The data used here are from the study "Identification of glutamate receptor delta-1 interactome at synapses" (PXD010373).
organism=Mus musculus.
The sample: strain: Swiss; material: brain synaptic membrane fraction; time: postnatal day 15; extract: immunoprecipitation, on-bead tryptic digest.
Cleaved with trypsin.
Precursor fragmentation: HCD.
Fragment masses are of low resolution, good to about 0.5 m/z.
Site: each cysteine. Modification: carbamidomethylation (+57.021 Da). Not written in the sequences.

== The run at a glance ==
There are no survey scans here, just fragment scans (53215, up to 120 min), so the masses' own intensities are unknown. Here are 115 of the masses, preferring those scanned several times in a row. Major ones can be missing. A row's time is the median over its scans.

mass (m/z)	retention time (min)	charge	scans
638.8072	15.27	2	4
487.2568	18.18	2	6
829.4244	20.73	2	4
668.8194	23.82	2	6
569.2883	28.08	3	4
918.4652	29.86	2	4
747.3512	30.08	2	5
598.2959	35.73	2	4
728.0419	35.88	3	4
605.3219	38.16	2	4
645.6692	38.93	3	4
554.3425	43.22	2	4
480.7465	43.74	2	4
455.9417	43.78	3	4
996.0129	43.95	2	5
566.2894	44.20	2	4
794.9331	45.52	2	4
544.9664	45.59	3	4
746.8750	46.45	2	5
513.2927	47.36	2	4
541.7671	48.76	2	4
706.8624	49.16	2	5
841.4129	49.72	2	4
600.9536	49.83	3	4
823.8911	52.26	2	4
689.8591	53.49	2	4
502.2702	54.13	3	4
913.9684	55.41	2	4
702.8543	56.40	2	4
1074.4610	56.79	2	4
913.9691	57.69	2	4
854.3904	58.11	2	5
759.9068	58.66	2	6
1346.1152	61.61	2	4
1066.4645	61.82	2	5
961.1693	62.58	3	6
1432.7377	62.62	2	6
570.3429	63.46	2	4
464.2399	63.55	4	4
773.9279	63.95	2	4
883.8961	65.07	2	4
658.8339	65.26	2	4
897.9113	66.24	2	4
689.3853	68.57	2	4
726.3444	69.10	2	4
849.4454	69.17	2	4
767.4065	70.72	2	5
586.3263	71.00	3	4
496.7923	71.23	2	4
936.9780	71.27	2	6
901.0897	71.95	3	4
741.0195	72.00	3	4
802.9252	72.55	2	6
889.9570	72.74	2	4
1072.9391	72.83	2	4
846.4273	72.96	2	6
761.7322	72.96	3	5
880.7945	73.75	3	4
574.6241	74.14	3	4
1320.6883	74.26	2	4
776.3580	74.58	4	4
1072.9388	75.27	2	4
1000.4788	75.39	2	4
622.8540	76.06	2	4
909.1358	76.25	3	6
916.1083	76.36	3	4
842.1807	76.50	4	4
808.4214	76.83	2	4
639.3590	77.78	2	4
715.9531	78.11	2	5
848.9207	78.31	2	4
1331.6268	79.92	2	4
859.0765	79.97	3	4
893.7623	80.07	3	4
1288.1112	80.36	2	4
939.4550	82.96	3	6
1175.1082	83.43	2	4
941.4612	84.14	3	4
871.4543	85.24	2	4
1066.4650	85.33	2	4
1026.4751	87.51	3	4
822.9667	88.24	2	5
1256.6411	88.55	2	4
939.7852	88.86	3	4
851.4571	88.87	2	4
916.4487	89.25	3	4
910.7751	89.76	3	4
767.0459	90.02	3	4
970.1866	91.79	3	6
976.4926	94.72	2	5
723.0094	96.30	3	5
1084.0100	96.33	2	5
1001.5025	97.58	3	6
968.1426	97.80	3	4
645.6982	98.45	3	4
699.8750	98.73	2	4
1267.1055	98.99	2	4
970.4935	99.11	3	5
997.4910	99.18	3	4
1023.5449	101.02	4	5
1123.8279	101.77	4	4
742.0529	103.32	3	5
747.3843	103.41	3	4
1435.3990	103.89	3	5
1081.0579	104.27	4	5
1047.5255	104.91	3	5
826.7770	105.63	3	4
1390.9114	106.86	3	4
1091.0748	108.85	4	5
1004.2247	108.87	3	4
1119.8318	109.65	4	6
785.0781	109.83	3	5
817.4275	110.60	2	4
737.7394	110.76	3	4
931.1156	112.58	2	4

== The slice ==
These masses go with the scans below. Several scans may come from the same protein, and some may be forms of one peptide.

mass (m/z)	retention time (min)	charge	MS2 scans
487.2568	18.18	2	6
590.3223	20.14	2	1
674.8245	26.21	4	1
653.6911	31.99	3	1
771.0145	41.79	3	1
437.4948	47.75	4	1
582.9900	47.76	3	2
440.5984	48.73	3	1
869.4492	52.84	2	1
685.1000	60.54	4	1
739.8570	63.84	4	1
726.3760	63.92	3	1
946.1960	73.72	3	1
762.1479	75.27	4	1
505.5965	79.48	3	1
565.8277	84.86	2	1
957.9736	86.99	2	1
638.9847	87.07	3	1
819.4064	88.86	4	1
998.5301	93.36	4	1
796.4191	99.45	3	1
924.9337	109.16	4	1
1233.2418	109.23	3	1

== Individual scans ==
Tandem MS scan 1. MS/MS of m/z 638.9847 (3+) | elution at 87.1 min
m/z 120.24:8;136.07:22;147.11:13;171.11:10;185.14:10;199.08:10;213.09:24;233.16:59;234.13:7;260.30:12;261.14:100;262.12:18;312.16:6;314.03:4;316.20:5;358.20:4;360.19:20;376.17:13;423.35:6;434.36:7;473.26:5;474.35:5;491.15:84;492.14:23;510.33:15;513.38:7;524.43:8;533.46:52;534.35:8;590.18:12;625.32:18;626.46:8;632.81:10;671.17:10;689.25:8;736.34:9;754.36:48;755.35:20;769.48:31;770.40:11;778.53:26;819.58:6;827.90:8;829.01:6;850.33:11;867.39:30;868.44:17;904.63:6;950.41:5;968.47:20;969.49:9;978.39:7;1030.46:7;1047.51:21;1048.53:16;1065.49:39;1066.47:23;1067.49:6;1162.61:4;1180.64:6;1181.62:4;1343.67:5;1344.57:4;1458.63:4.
Putative peptide: IFVPDYDPTIEDSYLK
Match probability: 0.99
Alternative assignments: none found
From: Ras-related protein M-Ras (Mras, O08989)
Interpreted peaks:
120.24,Imm-F
136.07,Imm-Y
147.11,y1+
233.16,a2+
260.30,y2+
261.14,b2+
360.19,b3+
423.35,y3+
434.36,y7++
474.35,b8++
510.33,y4+
524.43,y9-H2O++
533.46,y9++
625.32,y5+
626.46,y5+ iso1
736.34,y6-H2O+
754.36,y6+
755.35,y6+ iso1
769.48,y13-H2O++
778.53,y13++
827.90,y14++
850.33,b7+
867.39,y7+
868.44,y7+ iso1
950.41,y8-H2O+
968.47,y8+
969.49,y8+ iso1
1030.46,b9-H2O+
1047.51,y9-H2O+
1065.49,y9+
1066.47,y9+ iso1
1162.61,y10-H2O+
1180.64,y10+
1181.62,y10+ iso1
1343.67,y11+
1344.57,y11+ iso1
1458.63,y12+

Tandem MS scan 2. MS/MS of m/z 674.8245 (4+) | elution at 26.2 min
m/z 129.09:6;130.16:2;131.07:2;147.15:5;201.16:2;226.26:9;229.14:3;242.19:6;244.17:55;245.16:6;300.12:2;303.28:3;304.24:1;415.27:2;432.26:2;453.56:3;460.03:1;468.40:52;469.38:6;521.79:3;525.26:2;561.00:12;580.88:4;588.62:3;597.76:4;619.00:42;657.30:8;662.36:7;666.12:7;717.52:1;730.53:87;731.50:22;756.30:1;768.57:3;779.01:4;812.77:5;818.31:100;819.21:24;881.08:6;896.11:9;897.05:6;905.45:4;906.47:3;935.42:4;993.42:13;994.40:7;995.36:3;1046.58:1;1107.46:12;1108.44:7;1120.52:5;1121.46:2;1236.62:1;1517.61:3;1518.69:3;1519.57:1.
Putative peptide: RGQQRPPDPQPSDPPHPFN[Deamidated]TSDPK
Match probability: 0.45
Alternative assignments: RGQQRPPDPQPSDPPHPFNTSDPK isolated at M+1 (prob. 0.15); RGQQRPPDPQ[Deamidated]PSDPPHPFNTSDPK (prob. 0.10)
From: Myocardin-related transcription factor B (Mrtfb, P59759), if the peptide is right
Interpreted peaks for the leading candidate:
147.15,y1+
226.26,y2-H2O+
244.17,y2+
468.40,b8++
580.88,b10++
662.36,y6+
730.53,b13++
779.01,b14++
818.31,b15-H2O++ or b22+++
896.11,b16++
935.42,b8+
1518.69,y14-H2O+
1519.57,y14-H2O+ iso1

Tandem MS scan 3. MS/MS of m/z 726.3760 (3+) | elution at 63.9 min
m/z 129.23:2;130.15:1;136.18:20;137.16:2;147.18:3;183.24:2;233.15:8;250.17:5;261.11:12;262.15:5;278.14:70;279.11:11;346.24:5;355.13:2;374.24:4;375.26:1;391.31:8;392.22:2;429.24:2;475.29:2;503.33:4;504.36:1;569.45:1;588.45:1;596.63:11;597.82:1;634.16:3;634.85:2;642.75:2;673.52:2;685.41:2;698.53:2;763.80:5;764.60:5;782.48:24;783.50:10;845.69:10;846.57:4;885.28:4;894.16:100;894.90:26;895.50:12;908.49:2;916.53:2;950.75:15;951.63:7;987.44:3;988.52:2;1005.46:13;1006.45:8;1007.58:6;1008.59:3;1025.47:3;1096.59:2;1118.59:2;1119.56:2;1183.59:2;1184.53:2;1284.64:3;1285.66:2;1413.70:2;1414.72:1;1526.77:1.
Putative peptide: YNIPYIETSAKDPPLNVDK
Match probability: 0.99
Alternative assignments: none found
From: Ras-related protein M-Ras (Mras, O08989)
Interpreted peaks:
129.23,y1-H2O+
136.18,Imm-Y
147.18,y1+
250.17,a2+
261.11,b2-NH3+
278.14,b2+
374.24,b3-NH3+
375.26,b3-NH3+ iso1
391.31,b3+
392.22,b3+ iso1
475.29,y4+
596.63,y16+++
763.80,y14++
782.48,y7+
783.50,y7+ iso1
845.69,y15++
894.16,y16++
950.75,y17++
1025.47,y9+
1096.59,y10+
1183.59,y11+
1184.53,y11+ iso1
1284.64,y12+
1285.66,y12+ iso1

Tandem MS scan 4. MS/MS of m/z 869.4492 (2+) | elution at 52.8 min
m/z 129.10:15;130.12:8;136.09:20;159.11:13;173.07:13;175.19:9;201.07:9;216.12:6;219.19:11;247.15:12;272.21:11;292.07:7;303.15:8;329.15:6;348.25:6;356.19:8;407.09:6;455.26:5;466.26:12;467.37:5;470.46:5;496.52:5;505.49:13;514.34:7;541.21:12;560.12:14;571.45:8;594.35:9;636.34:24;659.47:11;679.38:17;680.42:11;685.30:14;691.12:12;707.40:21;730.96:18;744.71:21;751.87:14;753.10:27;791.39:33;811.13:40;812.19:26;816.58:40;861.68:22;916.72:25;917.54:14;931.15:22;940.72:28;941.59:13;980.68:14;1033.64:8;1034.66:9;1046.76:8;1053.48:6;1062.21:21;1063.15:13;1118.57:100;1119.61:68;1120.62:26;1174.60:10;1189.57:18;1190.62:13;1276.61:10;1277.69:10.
Putative peptide: VFTNSAPNTVLQYQR
Match probability: 0.99
Alternative assignments: none found
From: Myocardin-related transcription factor B (Mrtfb, P59759)
Interpreted peaks:
136.09,Imm-Y
175.19,y1+
219.19,a2+
247.15,b2+
303.15,y2+
348.25,b3+
466.26,y3+
560.12,y9++
594.35,y4+
707.40,y5+
811.13,y14-H2O++
1118.57,y9+
1119.61,y9+ iso1
1189.57,y10+
1190.62,y10+ iso1
1276.61,y11+
1277.69,y11+ iso1

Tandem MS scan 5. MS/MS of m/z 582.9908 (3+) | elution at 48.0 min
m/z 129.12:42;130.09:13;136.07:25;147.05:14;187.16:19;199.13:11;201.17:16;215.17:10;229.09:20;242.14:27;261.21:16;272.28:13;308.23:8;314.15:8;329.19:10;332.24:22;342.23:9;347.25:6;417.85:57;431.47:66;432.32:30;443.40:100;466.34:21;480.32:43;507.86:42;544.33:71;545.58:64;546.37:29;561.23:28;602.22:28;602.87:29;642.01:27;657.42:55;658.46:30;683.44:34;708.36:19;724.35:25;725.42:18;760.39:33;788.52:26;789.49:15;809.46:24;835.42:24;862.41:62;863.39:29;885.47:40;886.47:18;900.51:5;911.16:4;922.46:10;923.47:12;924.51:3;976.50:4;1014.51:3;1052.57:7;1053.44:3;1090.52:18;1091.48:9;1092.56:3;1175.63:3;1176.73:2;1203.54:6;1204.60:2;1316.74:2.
Putative peptide: VKDRESFPMILVANK
Match probability: 0.99
Alternative assignments: none found
From: Ras-related protein M-Ras (Mras, O08989)
Interpreted peaks:
129.12,y1-H2O+
147.05,y1+
261.21,y2+
314.15,y3-H2O+
329.19,y6++
332.24,y3+
431.47,b7++ or y4+
443.40,y8++
480.32,b8++
544.33,y5+
602.22,b10++
657.42,y6+
658.46,y6+ iso1
708.36,b12++
760.39,y13++
788.52,y7+
789.49,y7+ iso1
862.41,b7+
863.39,b7+ iso1
885.47,y8+
886.47,y8+ iso1
1090.52,b9+
1091.48,b9+ iso1
1175.63,a10+
1203.54,b10+
1204.60,b10+ iso1
1316.74,b11+

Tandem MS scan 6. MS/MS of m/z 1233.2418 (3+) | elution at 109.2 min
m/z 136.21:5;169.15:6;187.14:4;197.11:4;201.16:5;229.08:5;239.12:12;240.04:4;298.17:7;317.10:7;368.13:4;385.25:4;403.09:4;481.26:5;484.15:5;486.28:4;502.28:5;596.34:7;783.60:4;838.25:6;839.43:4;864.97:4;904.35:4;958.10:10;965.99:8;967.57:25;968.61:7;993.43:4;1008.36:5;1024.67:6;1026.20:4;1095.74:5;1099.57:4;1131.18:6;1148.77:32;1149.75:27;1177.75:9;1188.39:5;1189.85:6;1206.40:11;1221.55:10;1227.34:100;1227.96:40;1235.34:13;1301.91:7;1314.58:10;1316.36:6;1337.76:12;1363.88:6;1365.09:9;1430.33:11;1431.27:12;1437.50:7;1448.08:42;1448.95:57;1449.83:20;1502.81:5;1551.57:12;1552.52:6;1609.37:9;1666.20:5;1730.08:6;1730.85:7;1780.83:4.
Putative peptide: HTEIDNQWAILDVLDTAGQEEFSAMREQYMR isolated at M+1
Match probability: 0.80
Alternative assignments: none found
From: Ras-related protein M-Ras (Mras, O08989), if the peptide is right
Interpreted peaks:
136.21,Imm-Y
239.12,b2+
368.13,b3+
481.26,b4+
596.34,b5+
838.25,b7+
839.43,b7+ iso1
967.57,y16++
1024.67,b8+
1131.18,y19++
1227.34,p-H2O+++
1301.91,y22++
1430.33,y24++
1448.08,y11+
1551.57,y26++
1730.08,y29++

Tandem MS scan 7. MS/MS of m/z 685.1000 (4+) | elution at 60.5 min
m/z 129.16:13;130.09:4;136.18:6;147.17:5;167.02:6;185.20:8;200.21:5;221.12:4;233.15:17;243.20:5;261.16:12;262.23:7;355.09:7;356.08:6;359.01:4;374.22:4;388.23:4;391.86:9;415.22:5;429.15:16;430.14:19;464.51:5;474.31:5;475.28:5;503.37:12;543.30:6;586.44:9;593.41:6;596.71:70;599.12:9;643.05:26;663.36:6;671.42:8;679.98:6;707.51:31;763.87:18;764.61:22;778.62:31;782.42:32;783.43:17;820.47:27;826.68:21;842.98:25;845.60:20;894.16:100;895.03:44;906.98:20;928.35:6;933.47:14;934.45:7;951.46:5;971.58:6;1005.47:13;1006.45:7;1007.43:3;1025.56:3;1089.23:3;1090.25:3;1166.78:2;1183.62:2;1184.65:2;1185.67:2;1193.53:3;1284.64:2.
Against scan 3, this peptide measures about 560.26 Da heavier. The peaks in common include scan 3's y7+, y9+, y11+, y12+, y14++, y15++, y16++ and y16+++. Shifted by that mass: that scan's b3+ to 951.46 (b8+ here).
Putative peptide: EMATKYNIPYIETSAKDPPLNVDK
Match probability: 0.99
Alternative assignments: none found
From: Ras-related protein M-Ras (Mras, O08989)
Interpreted peaks:
129.16,y1-H2O+
136.18,Imm-Y
147.17,y1+
233.15,a2+
243.20,b2-H2O+
261.16,b2+
391.86,y7++
415.22,b4-H2O+
429.15,y12+++
475.28,y4+
543.30,b5-H2O+
596.71,y16+++
643.05,y12++
707.51,y13++
763.87,y14++
782.42,y7+
783.43,y7+ iso1
826.68,y22+++
845.60,y15++
894.16,y16++
933.47,b8-H2O+
951.46,b8+
1025.56,y9+
1089.23,y19++
1183.62,y11+
1193.53,b10-H2O+
1284.64,y12+

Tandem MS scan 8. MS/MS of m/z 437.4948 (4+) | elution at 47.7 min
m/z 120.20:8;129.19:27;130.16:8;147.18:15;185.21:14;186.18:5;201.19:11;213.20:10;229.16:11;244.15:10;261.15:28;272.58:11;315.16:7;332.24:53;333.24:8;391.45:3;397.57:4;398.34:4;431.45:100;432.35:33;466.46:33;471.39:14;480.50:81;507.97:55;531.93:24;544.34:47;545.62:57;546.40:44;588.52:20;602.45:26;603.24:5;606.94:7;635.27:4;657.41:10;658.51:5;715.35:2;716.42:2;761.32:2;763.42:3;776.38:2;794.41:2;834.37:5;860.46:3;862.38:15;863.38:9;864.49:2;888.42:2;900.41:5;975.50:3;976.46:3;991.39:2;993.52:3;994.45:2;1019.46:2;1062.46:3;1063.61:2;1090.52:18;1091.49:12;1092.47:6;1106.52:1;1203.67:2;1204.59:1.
Same neutral mass as scan 5, in a different charge state and at about the same time. Shared peaks include scan 5's b9+, b10+, b10++, y1+, y2+, y3+, y5+ and y6+.
Putative peptide: VKDRESFPMILVANK
Match probability: 0.99
Alternative assignments: none found
From: Ras-related protein M-Ras (Mras, O08989)
Interpreted peaks:
120.20,Imm-F
129.19,y1-H2O+
147.18,y1+
244.15,y2-NH3+
261.15,y2+
272.58,y5++
332.24,y3+
431.45,b7++ or y4+
471.39,b8-H2O++ or a4+
480.50,b8++
544.34,y5+
545.62,b9++
602.45,b10++
657.41,y6+
658.51,y6+ iso1
715.35,b6+
862.38,b7+
863.38,b7+ iso1
1090.52,b9+
1091.49,b9+ iso1
1203.67,b10+
1204.59,b10+ iso1

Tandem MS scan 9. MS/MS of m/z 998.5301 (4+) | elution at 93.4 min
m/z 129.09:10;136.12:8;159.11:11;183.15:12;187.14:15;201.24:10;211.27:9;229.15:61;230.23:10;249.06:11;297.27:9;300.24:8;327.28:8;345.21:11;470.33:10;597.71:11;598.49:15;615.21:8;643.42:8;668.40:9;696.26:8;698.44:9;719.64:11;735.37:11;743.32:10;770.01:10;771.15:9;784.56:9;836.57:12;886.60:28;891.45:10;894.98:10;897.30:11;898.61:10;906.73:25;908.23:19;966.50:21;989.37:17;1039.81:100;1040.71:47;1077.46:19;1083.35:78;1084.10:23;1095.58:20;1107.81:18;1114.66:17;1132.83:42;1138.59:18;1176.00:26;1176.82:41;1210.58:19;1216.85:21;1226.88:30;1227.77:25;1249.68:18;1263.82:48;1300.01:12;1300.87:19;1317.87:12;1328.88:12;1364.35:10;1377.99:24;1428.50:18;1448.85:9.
Putative peptide: VSASPPPVTASTPAQFTSVSPAVPEFLKTPLTADQPPTR isolated at M+1
Match probability: 0.90
Alternative assignments: none found
From: Myocardin-related transcription factor B (Mrtfb, P59759)
Interpreted peaks:
159.11,a2+
187.14,b2+
345.21,b4+
470.33,y4+
598.49,y5+
696.26,y6-NH3+
719.64,y13++
735.37,b8+
784.56,y7+ or y22+++
836.57,b9+
1039.81,y19++
1077.46,b12-H2O+ or y10-H2O+
1083.35,y20++
1095.58,y10+ or b12+
1132.83,y21++
1176.00,y22++
1226.88,y23++
1263.82,b14+
1364.35,y25++

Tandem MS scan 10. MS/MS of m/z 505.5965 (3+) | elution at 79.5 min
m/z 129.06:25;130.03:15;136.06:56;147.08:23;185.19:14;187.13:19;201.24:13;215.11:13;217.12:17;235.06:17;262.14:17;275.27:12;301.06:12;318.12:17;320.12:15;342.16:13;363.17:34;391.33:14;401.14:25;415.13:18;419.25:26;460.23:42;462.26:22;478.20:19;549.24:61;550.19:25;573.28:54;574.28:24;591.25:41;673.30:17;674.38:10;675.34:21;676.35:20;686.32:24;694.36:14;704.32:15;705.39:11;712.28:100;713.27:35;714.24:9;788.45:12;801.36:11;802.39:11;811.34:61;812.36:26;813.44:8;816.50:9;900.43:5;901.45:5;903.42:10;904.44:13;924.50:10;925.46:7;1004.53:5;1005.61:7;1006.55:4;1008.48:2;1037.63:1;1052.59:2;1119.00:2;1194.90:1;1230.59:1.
Putative peptide: TGDGFLIVYSVTDK
Match probability: 0.99
Alternative assignments: none found
From: Ras-related protein M-Ras (Mras, O08989)
Interpreted peaks:
129.06,y1-H2O+
136.06,Imm-Y
147.08,y1+
262.14,y2+
275.27,y5++
363.17,y3+
460.23,b5-H2O+
462.26,y4+
478.20,b5+
549.24,y5+
550.19,y5+ iso1
573.28,b6-H2O+
574.28,b6-H2O+ iso1
591.25,b6+
686.32,b7-H2O+
694.36,y6-H2O+
704.32,b7+
712.28,y6+
713.27,y6+ iso1
811.34,y7+
812.36,y7+ iso1
924.50,y8+
925.46,y8+ iso1
1037.63,y9+

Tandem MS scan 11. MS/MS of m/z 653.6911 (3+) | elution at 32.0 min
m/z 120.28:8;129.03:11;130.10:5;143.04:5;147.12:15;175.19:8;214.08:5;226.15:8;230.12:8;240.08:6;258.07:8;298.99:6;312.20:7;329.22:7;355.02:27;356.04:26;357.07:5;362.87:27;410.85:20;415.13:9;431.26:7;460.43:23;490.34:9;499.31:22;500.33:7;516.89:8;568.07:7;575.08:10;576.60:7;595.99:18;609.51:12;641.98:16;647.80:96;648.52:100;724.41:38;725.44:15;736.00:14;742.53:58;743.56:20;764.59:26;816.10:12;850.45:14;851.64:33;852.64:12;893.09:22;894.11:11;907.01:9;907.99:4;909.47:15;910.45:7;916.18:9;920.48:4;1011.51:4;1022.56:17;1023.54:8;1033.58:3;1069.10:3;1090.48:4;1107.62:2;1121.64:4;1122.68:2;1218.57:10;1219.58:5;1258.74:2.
Putative peptide: QEAFPQHVLGQPQPVRK
Match probability: 0.99
Alternative assignments: none found
From: Myocardin-related transcription factor B (Mrtfb, P59759)
Interpreted peaks:
129.03,y1-H2O+
147.12,y1+
230.12,a2+
240.08,b2-H2O+
258.07,b2+
329.22,b3+
362.87,y6++
460.43,b8-H2O++
499.31,y4+
500.33,y4+ iso1
516.89,b9-H2O++
609.51,b11-H2O++
647.80,p-H2O+++
724.41,y6+
725.44,y6+ iso1
742.53,y13++
816.10,y14++
851.64,y15++
907.01,b16++ or y16-H2O++
909.47,y8+
910.45,y8+ iso1
916.18,y16++
920.48,b8-NH3+
1022.56,y9+
1023.54,y9+ iso1
1033.58,b9-NH3+
1090.48,b10-NH3+
1107.62,b10+
1121.64,y10+
1122.68,y10+ iso1
1218.57,b11-NH3+
1219.58,b11-NH3+ iso1
1258.74,y11+

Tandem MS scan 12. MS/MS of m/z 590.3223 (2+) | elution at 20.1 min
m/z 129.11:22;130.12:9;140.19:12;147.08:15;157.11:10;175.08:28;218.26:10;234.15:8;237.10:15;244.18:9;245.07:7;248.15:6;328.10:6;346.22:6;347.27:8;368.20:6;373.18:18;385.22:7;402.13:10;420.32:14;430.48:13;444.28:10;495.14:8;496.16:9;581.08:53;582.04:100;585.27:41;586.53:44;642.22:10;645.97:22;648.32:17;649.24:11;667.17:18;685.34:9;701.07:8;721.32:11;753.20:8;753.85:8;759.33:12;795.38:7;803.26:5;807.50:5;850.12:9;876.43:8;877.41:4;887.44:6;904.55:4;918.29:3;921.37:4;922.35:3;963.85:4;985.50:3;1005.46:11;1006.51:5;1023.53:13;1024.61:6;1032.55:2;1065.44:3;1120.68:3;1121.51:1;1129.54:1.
Putative peptide: RFPHEQPLR
Match probability: 0.99
Alternative assignments: none found
From: Large ribosomal subunit protein mL38 (Mrpl38, Q8K2M0)
Interpreted peaks:
129.11,a1+
157.11,y1-H2O+
175.08,y1+
368.20,y3-NH3+
373.18,a3+
385.22,y3+
496.16,y4-NH3+
581.08,p-H2O++
642.22,y5+
667.17,b5+
795.38,b6+
876.43,y7+
877.41,y7+ iso1
1005.46,b8+
1023.53,y8+
1024.61,y8+ iso1

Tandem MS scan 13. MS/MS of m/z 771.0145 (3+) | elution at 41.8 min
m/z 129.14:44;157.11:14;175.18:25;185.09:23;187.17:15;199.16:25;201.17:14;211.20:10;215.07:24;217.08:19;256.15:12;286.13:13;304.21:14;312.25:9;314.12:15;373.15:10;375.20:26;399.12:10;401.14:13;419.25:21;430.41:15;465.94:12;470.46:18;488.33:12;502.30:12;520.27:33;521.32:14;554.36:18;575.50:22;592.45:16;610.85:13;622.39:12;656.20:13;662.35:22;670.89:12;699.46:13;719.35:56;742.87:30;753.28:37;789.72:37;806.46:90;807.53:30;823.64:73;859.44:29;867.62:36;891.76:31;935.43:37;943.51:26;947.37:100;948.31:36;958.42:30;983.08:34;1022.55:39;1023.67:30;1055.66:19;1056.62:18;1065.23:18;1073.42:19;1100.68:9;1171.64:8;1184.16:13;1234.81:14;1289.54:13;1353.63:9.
Putative peptide: SPAYTPQNVDSESESGSSIAER
Match probability: 0.99
Alternative assignments: none found
From: Mediator of RNA polymerase II transcription subunit 1 (Med1, Q925J9)
Interpreted peaks:
157.11,a2+ or y1-H2O+
175.18,y1+
185.09,b2+
256.15,b3+
286.13,y2-H2O+
304.21,y2+
375.20,y3+
401.14,b4-H2O+
419.25,b4+
430.41,b8++
488.33,y4+
502.30,b5-H2O+
520.27,b5+
521.32,b5+ iso1
610.85,y12-H2O++
662.35,y6+
719.35,y7+
753.28,b14++
806.46,y8+
807.53,y8+ iso1
859.44,b8+
935.43,y9+
947.37,y18++
958.42,b9+
1022.55,y10+
1023.67,y10+ iso1
1073.42,b10+
1289.54,b12+
1353.63,y13+

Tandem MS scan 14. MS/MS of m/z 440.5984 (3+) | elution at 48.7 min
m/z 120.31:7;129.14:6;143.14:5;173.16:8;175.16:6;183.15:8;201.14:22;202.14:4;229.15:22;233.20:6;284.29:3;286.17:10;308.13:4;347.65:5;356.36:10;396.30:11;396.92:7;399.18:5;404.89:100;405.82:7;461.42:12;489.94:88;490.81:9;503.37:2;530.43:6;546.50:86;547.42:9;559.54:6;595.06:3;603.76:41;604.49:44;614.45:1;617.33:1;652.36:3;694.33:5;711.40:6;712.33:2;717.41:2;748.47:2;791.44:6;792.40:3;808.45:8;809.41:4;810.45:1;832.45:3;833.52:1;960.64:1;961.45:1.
Putative peptide: IDIGLPPPRVSR
Match probability: 0.99
Alternative assignments: none found
From: Large ribosomal subunit protein mL38 (Mrpl38, Q8K2M0)
Interpreted peaks:
175.16,y1+
201.14,a2+
229.15,b2+
356.36,y6++
399.18,b4+
404.89,y7++
461.42,y8++
489.94,y9++
546.50,y10++
603.76,y11++
614.45,y5+
711.40,y6+
712.33,y6+ iso1
791.44,y7-NH3+
792.40,y7-NH3+ iso1
808.45,y7+
809.41,y7+ iso1

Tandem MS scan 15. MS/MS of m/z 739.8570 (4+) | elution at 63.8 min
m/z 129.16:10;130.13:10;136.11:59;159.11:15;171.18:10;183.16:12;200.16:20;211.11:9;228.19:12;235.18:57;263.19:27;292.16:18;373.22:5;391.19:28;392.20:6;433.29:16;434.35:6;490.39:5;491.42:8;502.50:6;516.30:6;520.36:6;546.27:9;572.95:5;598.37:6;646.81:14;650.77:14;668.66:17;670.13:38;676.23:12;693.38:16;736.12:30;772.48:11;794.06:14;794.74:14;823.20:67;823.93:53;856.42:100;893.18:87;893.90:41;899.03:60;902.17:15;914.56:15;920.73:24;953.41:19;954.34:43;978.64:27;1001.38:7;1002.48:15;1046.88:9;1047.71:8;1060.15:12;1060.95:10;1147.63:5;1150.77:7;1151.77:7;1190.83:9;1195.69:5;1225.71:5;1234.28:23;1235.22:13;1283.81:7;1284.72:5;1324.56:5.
Putative peptide: VYQVSSAEHMQPFKENMEQFISQAK
Match probability: 0.99
Alternative assignments: none found
From: Formin-2 (Fmn2, Q9JL04)
Interpreted peaks:
129.16,y1-H2O+
136.11,Imm-Y
200.16,y2-H2O+
235.18,a2+
263.19,b2+
373.22,b3-H2O+
391.19,b3+
392.20,b3+ iso1
433.29,y4+
434.35,y4+ iso1
490.39,b4+
546.27,y5+
598.37,y10++
670.13,b17+++ or b12-H2O++
693.38,y6+
794.06,y20+++
823.20,y21+++
856.42,y22+++
899.03,y23+++
953.41,y24+++
978.64,y16++
1001.38,b9+
1046.88,y17++
1190.83,y20++
1195.69,y10+
1234.28,y21++
1283.81,y22++
1324.56,y11+

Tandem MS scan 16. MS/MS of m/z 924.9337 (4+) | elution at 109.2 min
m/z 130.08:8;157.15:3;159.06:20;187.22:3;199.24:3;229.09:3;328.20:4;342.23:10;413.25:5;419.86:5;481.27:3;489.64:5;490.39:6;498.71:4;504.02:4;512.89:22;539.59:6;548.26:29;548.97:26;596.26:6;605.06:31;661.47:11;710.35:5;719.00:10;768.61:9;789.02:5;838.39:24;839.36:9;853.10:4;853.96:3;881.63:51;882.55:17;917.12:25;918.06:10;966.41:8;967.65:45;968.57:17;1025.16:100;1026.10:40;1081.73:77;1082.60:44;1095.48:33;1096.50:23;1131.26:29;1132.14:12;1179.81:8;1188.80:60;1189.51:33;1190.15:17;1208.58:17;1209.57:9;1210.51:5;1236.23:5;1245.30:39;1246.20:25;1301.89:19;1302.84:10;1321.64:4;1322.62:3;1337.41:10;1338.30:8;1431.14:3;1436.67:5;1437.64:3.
Putative peptide: HTEIDNQWAILDVLDTAGQEEFSAMREQYMR
Match probability: 0.99
Alternative assignments: none found
From: Ras-related protein M-Ras (Mras, O08989)
Interpreted peaks:
157.15,y1-H2O+
159.06,Imm-W
419.86,b7++
481.27,b4+
512.89,b8++
548.26,b9++
596.26,b5+
605.06,b10++
661.47,b11++
710.35,b6+
719.00,b12++
768.61,b13++
789.02,y12++
838.39,b7+
839.36,b7+ iso1
853.10,y13++
881.63,y14++
917.12,y15++
967.65,y16++
1025.16,y17++
1081.73,y18++
1095.48,b9+
1096.50,b9+ iso1
1131.26,y19++
1179.81,y20-H2O++
1188.80,y20++
1190.15,b21++
1208.58,b10+
1209.57,b10+ iso1
1236.23,y21-H2O++
1245.30,y21++
1301.89,y22++
1321.64,b11+
1322.62,b11+ iso1
1337.41,y23++
1436.67,b12+
1437.64,b12+ iso1

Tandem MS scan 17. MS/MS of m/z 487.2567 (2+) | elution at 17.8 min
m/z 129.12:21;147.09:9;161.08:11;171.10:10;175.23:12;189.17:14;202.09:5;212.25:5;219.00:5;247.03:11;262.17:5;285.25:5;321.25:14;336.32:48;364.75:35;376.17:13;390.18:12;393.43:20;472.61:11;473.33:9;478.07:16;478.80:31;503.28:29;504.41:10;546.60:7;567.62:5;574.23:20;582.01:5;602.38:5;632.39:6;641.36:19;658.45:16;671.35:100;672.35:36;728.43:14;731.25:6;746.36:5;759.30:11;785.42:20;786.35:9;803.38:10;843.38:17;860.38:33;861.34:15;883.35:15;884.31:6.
Putative peptide: TSNPALQSR
Match probability: 0.99
Alternative assignments: none found
From: Myocardin-related transcription factor B (Mrtfb, P59759)
Interpreted peaks:
161.08,a2+
171.10,b2-H2O+
175.23,y1+
189.17,b2+
262.17,y2+
285.25,b3-H2O+
336.32,y6++
390.18,y3+
393.43,y7++
478.07,p-H2O++
503.28,y4+
504.41,y4+ iso1
574.23,y5+
671.35,y6+
672.35,y6+ iso1
785.42,y7+
786.35,y7+ iso1

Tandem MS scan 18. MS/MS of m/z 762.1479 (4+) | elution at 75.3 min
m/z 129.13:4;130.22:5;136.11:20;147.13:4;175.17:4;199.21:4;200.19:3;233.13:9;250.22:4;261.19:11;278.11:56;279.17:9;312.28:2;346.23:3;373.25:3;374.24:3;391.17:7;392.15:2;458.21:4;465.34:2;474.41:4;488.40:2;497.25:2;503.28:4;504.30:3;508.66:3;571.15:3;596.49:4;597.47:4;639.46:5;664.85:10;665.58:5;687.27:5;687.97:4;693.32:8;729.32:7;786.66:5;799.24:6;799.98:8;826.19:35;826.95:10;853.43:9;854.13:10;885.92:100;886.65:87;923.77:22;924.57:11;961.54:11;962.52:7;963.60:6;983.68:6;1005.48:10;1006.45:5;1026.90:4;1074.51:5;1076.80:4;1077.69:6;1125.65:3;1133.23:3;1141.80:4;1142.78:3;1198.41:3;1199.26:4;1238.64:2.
Compared with scan 3, this peptide measures about 868.46 Da heavier. Recurring here: that scan's b2+ and b3+. Shifted by that mass, divided by the ion's charge: that scan's y14++ to 1198.41 (y21++ here), y16+++ to 885.92 (y23+++ here).
Putative peptide: YNIPYIETSAKDPPLNVDKTFHDLVR
Match probability: 0.99
Alternative assignments: none found
From: Ras-related protein M-Ras (Mras, O08989)
Interpreted peaks:
136.11,Imm-Y
175.17,y1+
250.22,a2+
261.19,b2-NH3+
278.11,b2+
373.25,b3-H2O+
374.24,b3-NH3+
391.17,b3+
392.15,b3+ iso1
488.40,b4+
639.46,y5+
826.19,y14++
853.43,y22+++
885.92,y23+++
923.77,y24+++
961.54,y25+++
1141.80,y20++
1198.41,y21++

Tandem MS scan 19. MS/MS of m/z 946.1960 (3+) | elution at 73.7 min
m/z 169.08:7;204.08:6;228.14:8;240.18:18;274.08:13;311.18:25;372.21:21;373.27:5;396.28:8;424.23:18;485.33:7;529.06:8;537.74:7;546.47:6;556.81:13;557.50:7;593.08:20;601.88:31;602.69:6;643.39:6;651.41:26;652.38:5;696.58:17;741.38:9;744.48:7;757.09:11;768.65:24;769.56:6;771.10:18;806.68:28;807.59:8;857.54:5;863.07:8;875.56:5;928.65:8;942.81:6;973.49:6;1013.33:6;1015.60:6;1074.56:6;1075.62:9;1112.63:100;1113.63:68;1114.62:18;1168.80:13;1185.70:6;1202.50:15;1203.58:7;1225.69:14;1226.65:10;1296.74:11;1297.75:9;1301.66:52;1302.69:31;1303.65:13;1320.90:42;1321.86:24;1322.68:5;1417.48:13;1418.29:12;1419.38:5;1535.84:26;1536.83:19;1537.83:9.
Putative peptide: VQAQPHVAAATQVPAAALPSALTSALPQK
Match probability: 0.99
Alternative assignments: none found
From: Myocardin-related transcription factor B (Mrtfb, P59759)
Interpreted peaks:
228.14,b2+
372.21,y3+
373.27,y3+ iso1
485.33,y4+
537.74,b11++
556.81,y11++
601.88,b12++
643.39,y6+
651.41,b13++
744.48,y7+
768.65,y16++
771.10,b16++
806.68,b17++
857.54,y8+
863.07,b18++
928.65,y9+
973.49,b10+
1015.60,y10+
1074.56,b11+
1112.63,y11+
1113.63,y11+ iso1
1185.70,b12-NH3+
1202.50,b12+
1203.58,b12+ iso1
1225.69,y12+
1226.65,y12+ iso1
1296.74,y13+
1297.75,y13+ iso1
1301.66,b13+
1302.69,b13+ iso1
1535.84,y16+
1536.83,y16+ iso1

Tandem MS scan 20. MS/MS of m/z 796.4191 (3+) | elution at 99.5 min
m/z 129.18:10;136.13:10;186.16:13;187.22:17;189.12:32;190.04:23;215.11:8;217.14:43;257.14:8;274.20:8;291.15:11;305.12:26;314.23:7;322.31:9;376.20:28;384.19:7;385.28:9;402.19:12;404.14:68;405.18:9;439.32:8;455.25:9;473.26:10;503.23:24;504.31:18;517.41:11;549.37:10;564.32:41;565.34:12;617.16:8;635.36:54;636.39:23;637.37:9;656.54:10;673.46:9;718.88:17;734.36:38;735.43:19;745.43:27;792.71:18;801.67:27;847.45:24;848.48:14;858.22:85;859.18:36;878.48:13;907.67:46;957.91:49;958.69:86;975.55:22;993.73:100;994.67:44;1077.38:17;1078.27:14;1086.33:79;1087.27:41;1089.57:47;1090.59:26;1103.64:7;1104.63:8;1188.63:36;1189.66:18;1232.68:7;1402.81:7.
Putative peptide: SEGQATVIQQLEQTIEDLRTK
Match probability: 0.99
Alternative assignments: none found
From: Formin-2 (Fmn2, Q9JL04)
Interpreted peaks:
129.18,y1-H2O+
189.12,a2+
217.14,b2+
274.20,b3+
384.19,b4-H2O+
402.19,b4+
404.14,y3+
405.18,y3+ iso1
455.25,b5-H2O+
473.26,b5+
517.41,y4+
617.16,y10++
673.46,y11++ or b7+
801.67,y13++
858.22,y14++
878.48,b16++
907.67,y15++
957.91,y16++
975.55,y8+
993.73,y17++
1086.33,y19++
1103.64,y9+
1232.68,y10+

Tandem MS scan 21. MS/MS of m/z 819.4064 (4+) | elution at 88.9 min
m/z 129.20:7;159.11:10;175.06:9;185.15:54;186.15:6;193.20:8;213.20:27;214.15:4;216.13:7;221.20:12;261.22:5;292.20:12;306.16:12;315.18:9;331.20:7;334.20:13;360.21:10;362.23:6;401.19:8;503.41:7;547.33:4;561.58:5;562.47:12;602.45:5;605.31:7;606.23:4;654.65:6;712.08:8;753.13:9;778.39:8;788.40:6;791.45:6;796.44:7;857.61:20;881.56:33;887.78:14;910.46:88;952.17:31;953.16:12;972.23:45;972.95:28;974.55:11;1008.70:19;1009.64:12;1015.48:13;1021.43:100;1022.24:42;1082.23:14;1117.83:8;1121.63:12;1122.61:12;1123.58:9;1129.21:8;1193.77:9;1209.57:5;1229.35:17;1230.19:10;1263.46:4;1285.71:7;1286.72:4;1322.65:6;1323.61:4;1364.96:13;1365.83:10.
Putative peptide: VIFWSALAETDHLNGDLKEEVDSVAGDTNK isolated at M+1
Match probability: 0.95
Alternative assignments: none found
From: Large subunit GTPase 1 homolog (Lsg1, Q3UM18)
Interpreted peaks:
129.20,y1-H2O+
159.11,Imm-W
185.15,a2+
213.20,b2+
261.22,y2+
360.21,b3+
362.23,y3+
503.41,y10++
605.31,y6+
753.13,y14++ or y21+++
791.45,y8+
857.61,y24+++ or b23+++
881.56,y25+++
910.46,y26+++
952.17,y18++
972.23,y27+++
1021.43,y19++ or y28+++
1129.21,y21++
1193.77,y22++
1229.35,y23++
1263.46,y12+
1364.96,y26++

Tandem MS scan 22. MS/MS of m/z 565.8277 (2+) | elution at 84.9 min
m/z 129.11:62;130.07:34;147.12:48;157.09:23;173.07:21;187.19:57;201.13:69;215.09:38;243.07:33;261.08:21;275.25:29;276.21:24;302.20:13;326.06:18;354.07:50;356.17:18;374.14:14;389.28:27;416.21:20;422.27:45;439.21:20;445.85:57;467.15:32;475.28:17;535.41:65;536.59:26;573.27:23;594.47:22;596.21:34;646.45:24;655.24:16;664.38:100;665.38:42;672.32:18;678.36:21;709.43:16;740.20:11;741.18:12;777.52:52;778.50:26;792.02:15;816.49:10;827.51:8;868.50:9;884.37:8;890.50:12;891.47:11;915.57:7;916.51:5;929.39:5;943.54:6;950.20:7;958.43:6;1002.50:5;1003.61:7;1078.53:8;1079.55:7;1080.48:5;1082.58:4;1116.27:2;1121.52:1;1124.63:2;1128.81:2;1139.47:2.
Putative peptide: [Gln->pyro-Glu]-QELLELFKK
Match probability: 0.99
Alternative assignments: none found
From: Large subunit GTPase 1 homolog (Lsg1, Q3UM18)
Interpreted peaks:
129.11,y1-H2O+
147.12,y1+
275.25,y2+
326.06,a3+
354.07,b3+
389.28,y6++
422.27,y3+
439.21,a4+
445.85,y7++
467.15,b4+
535.41,y4+
536.59,y4+ iso1
596.21,b5+
646.45,y5-H2O+
664.38,y5+
665.38,y5+ iso1
709.43,b6+
777.52,y6+
778.50,y6+ iso1
890.50,y7+
1002.50,y8-NH3+

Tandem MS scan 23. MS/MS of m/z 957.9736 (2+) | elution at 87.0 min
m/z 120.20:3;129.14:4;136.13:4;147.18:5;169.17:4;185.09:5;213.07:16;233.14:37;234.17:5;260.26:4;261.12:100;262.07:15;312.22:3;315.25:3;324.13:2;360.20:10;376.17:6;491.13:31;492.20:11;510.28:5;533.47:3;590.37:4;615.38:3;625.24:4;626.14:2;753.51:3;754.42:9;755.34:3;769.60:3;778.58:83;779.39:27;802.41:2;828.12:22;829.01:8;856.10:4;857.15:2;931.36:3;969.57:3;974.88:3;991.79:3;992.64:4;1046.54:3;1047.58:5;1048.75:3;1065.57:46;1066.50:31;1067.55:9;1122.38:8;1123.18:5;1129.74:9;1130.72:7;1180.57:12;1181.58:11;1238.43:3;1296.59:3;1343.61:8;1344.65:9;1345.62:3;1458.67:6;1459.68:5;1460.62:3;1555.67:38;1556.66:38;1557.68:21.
Same neutral mass as scan 1, at another charge and at about the same time. The peaks in common include that scan's y6+, y9+, y9++, y10+, y11+, y12+, y13++ and y14++.
Putative peptide: IFVPDYDPTIEDSYLK
Match probability: 0.99
Alternative assignments: none found
From: Ras-related protein M-Ras (Mras, O08989)
Interpreted peaks:
120.20,Imm-F
129.14,y1-H2O+
136.13,Imm-Y
147.18,y1+
233.14,a2+
260.26,y2+
261.12,b2+
360.20,b3+
510.28,y4+
533.47,y9++
625.24,y5+
754.42,y6+
755.34,y6+ iso1
778.58,y13++
828.12,y14++
1047.58,y9-H2O+
1048.75,y9-H2O+ iso1
1065.57,y9+
1066.50,y9+ iso1
1180.57,y10+
1181.58,y10+ iso1
1343.61,y11+
1458.67,y12+
1459.68,y12+ iso1
1555.67,y13+
1556.66,y13+ iso1

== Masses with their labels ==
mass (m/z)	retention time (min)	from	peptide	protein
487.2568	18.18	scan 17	TSNPALQSR	Mrtfb
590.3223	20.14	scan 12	RFPHEQPLR	Mrpl38
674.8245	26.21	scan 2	RGQQRPPDPQPSDPPHPFN[Deamidated]TSDPK (only a guess)	Mrtfb, if the peptide is right
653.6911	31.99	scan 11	QEAFPQHVLGQPQPVRK	Mrtfb
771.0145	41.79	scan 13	SPAYTPQNVDSESESGSSIAER	Med1
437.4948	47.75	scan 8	VKDRESFPMILVANK	Mras
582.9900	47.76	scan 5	VKDRESFPMILVANK	Mras
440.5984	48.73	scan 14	IDIGLPPPRVSR	Mrpl38
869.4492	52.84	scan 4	VFTNSAPNTVLQYQR	Mrtfb
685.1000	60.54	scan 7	EMATKYNIPYIETSAKDPPLNVDK	Mras
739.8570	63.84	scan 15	VYQVSSAEHMQPFKENMEQFISQAK	Fmn2
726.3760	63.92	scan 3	YNIPYIETSAKDPPLNVDK	Mras
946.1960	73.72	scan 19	VQAQPHVAAATQVPAAALPSALTSALPQK	Mrtfb
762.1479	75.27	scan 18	YNIPYIETSAKDPPLNVDKTFHDLVR	Mras
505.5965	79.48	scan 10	TGDGFLIVYSVTDK	Mras
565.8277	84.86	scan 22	[Gln->pyro-Glu]-QELLELFKK	Lsg1
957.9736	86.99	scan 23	IFVPDYDPTIEDSYLK	Mras
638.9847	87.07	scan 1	IFVPDYDPTIEDSYLK	Mras
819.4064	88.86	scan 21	VIFWSALAETDHLNGDLKEEVDSVAGDTNK isolated at M+1	Lsg1
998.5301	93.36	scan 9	VSASPPPVTASTPAQFTSVSPAVPEFLKTPLTADQPPTR isolated at M+1	Mrtfb
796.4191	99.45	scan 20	SEGQATVIQQLEQTIEDLRTK	Fmn2
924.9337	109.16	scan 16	HTEIDNQWAILDVLDTAGQEEFSAMREQYMR	Mras
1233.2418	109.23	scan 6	HTEIDNQWAILDVLDTAGQEEFSAMREQYMR isolated at M+1 (uncertain)	Mras, if the peptide is right

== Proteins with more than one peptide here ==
- Scans 1, 3, 5, 7, 8, 10, 16, 18 and 23: 7 peptides of Ras-related protein M-Ras (Mras, O08989). These scans cover residues 37-97, 113-127 and 143-173 of its 208 residues. Scan 6 may belong here too.
- Scans 4, 9, 11, 17 and 19: 5 peptides of Myocardin-related transcription factor B (Mrtfb, P59759). These scans cover residues 206-244, 738-798 and 812-820 of its 1080 residues. Scan 2 may belong here too.
- Scans 12 and 14: 2 peptides of Large ribosomal subunit protein mL38 (Mrpl38, Q8K2M0). These scans cover residues 88-99 and 356-364 of its 380 residues.
- Scans 15 and 20: 2 peptides of Formin-2 (Fmn2, Q9JL04). These scans cover residues 646-666 and 1453-1477 of its 1578 residues.
- Scans 21 and 22: 2 peptides of Large subunit GTPase 1 homolog (Lsg1, Q3UM18). These scans cover residues 236-265 and 353-361 of its 644 residues.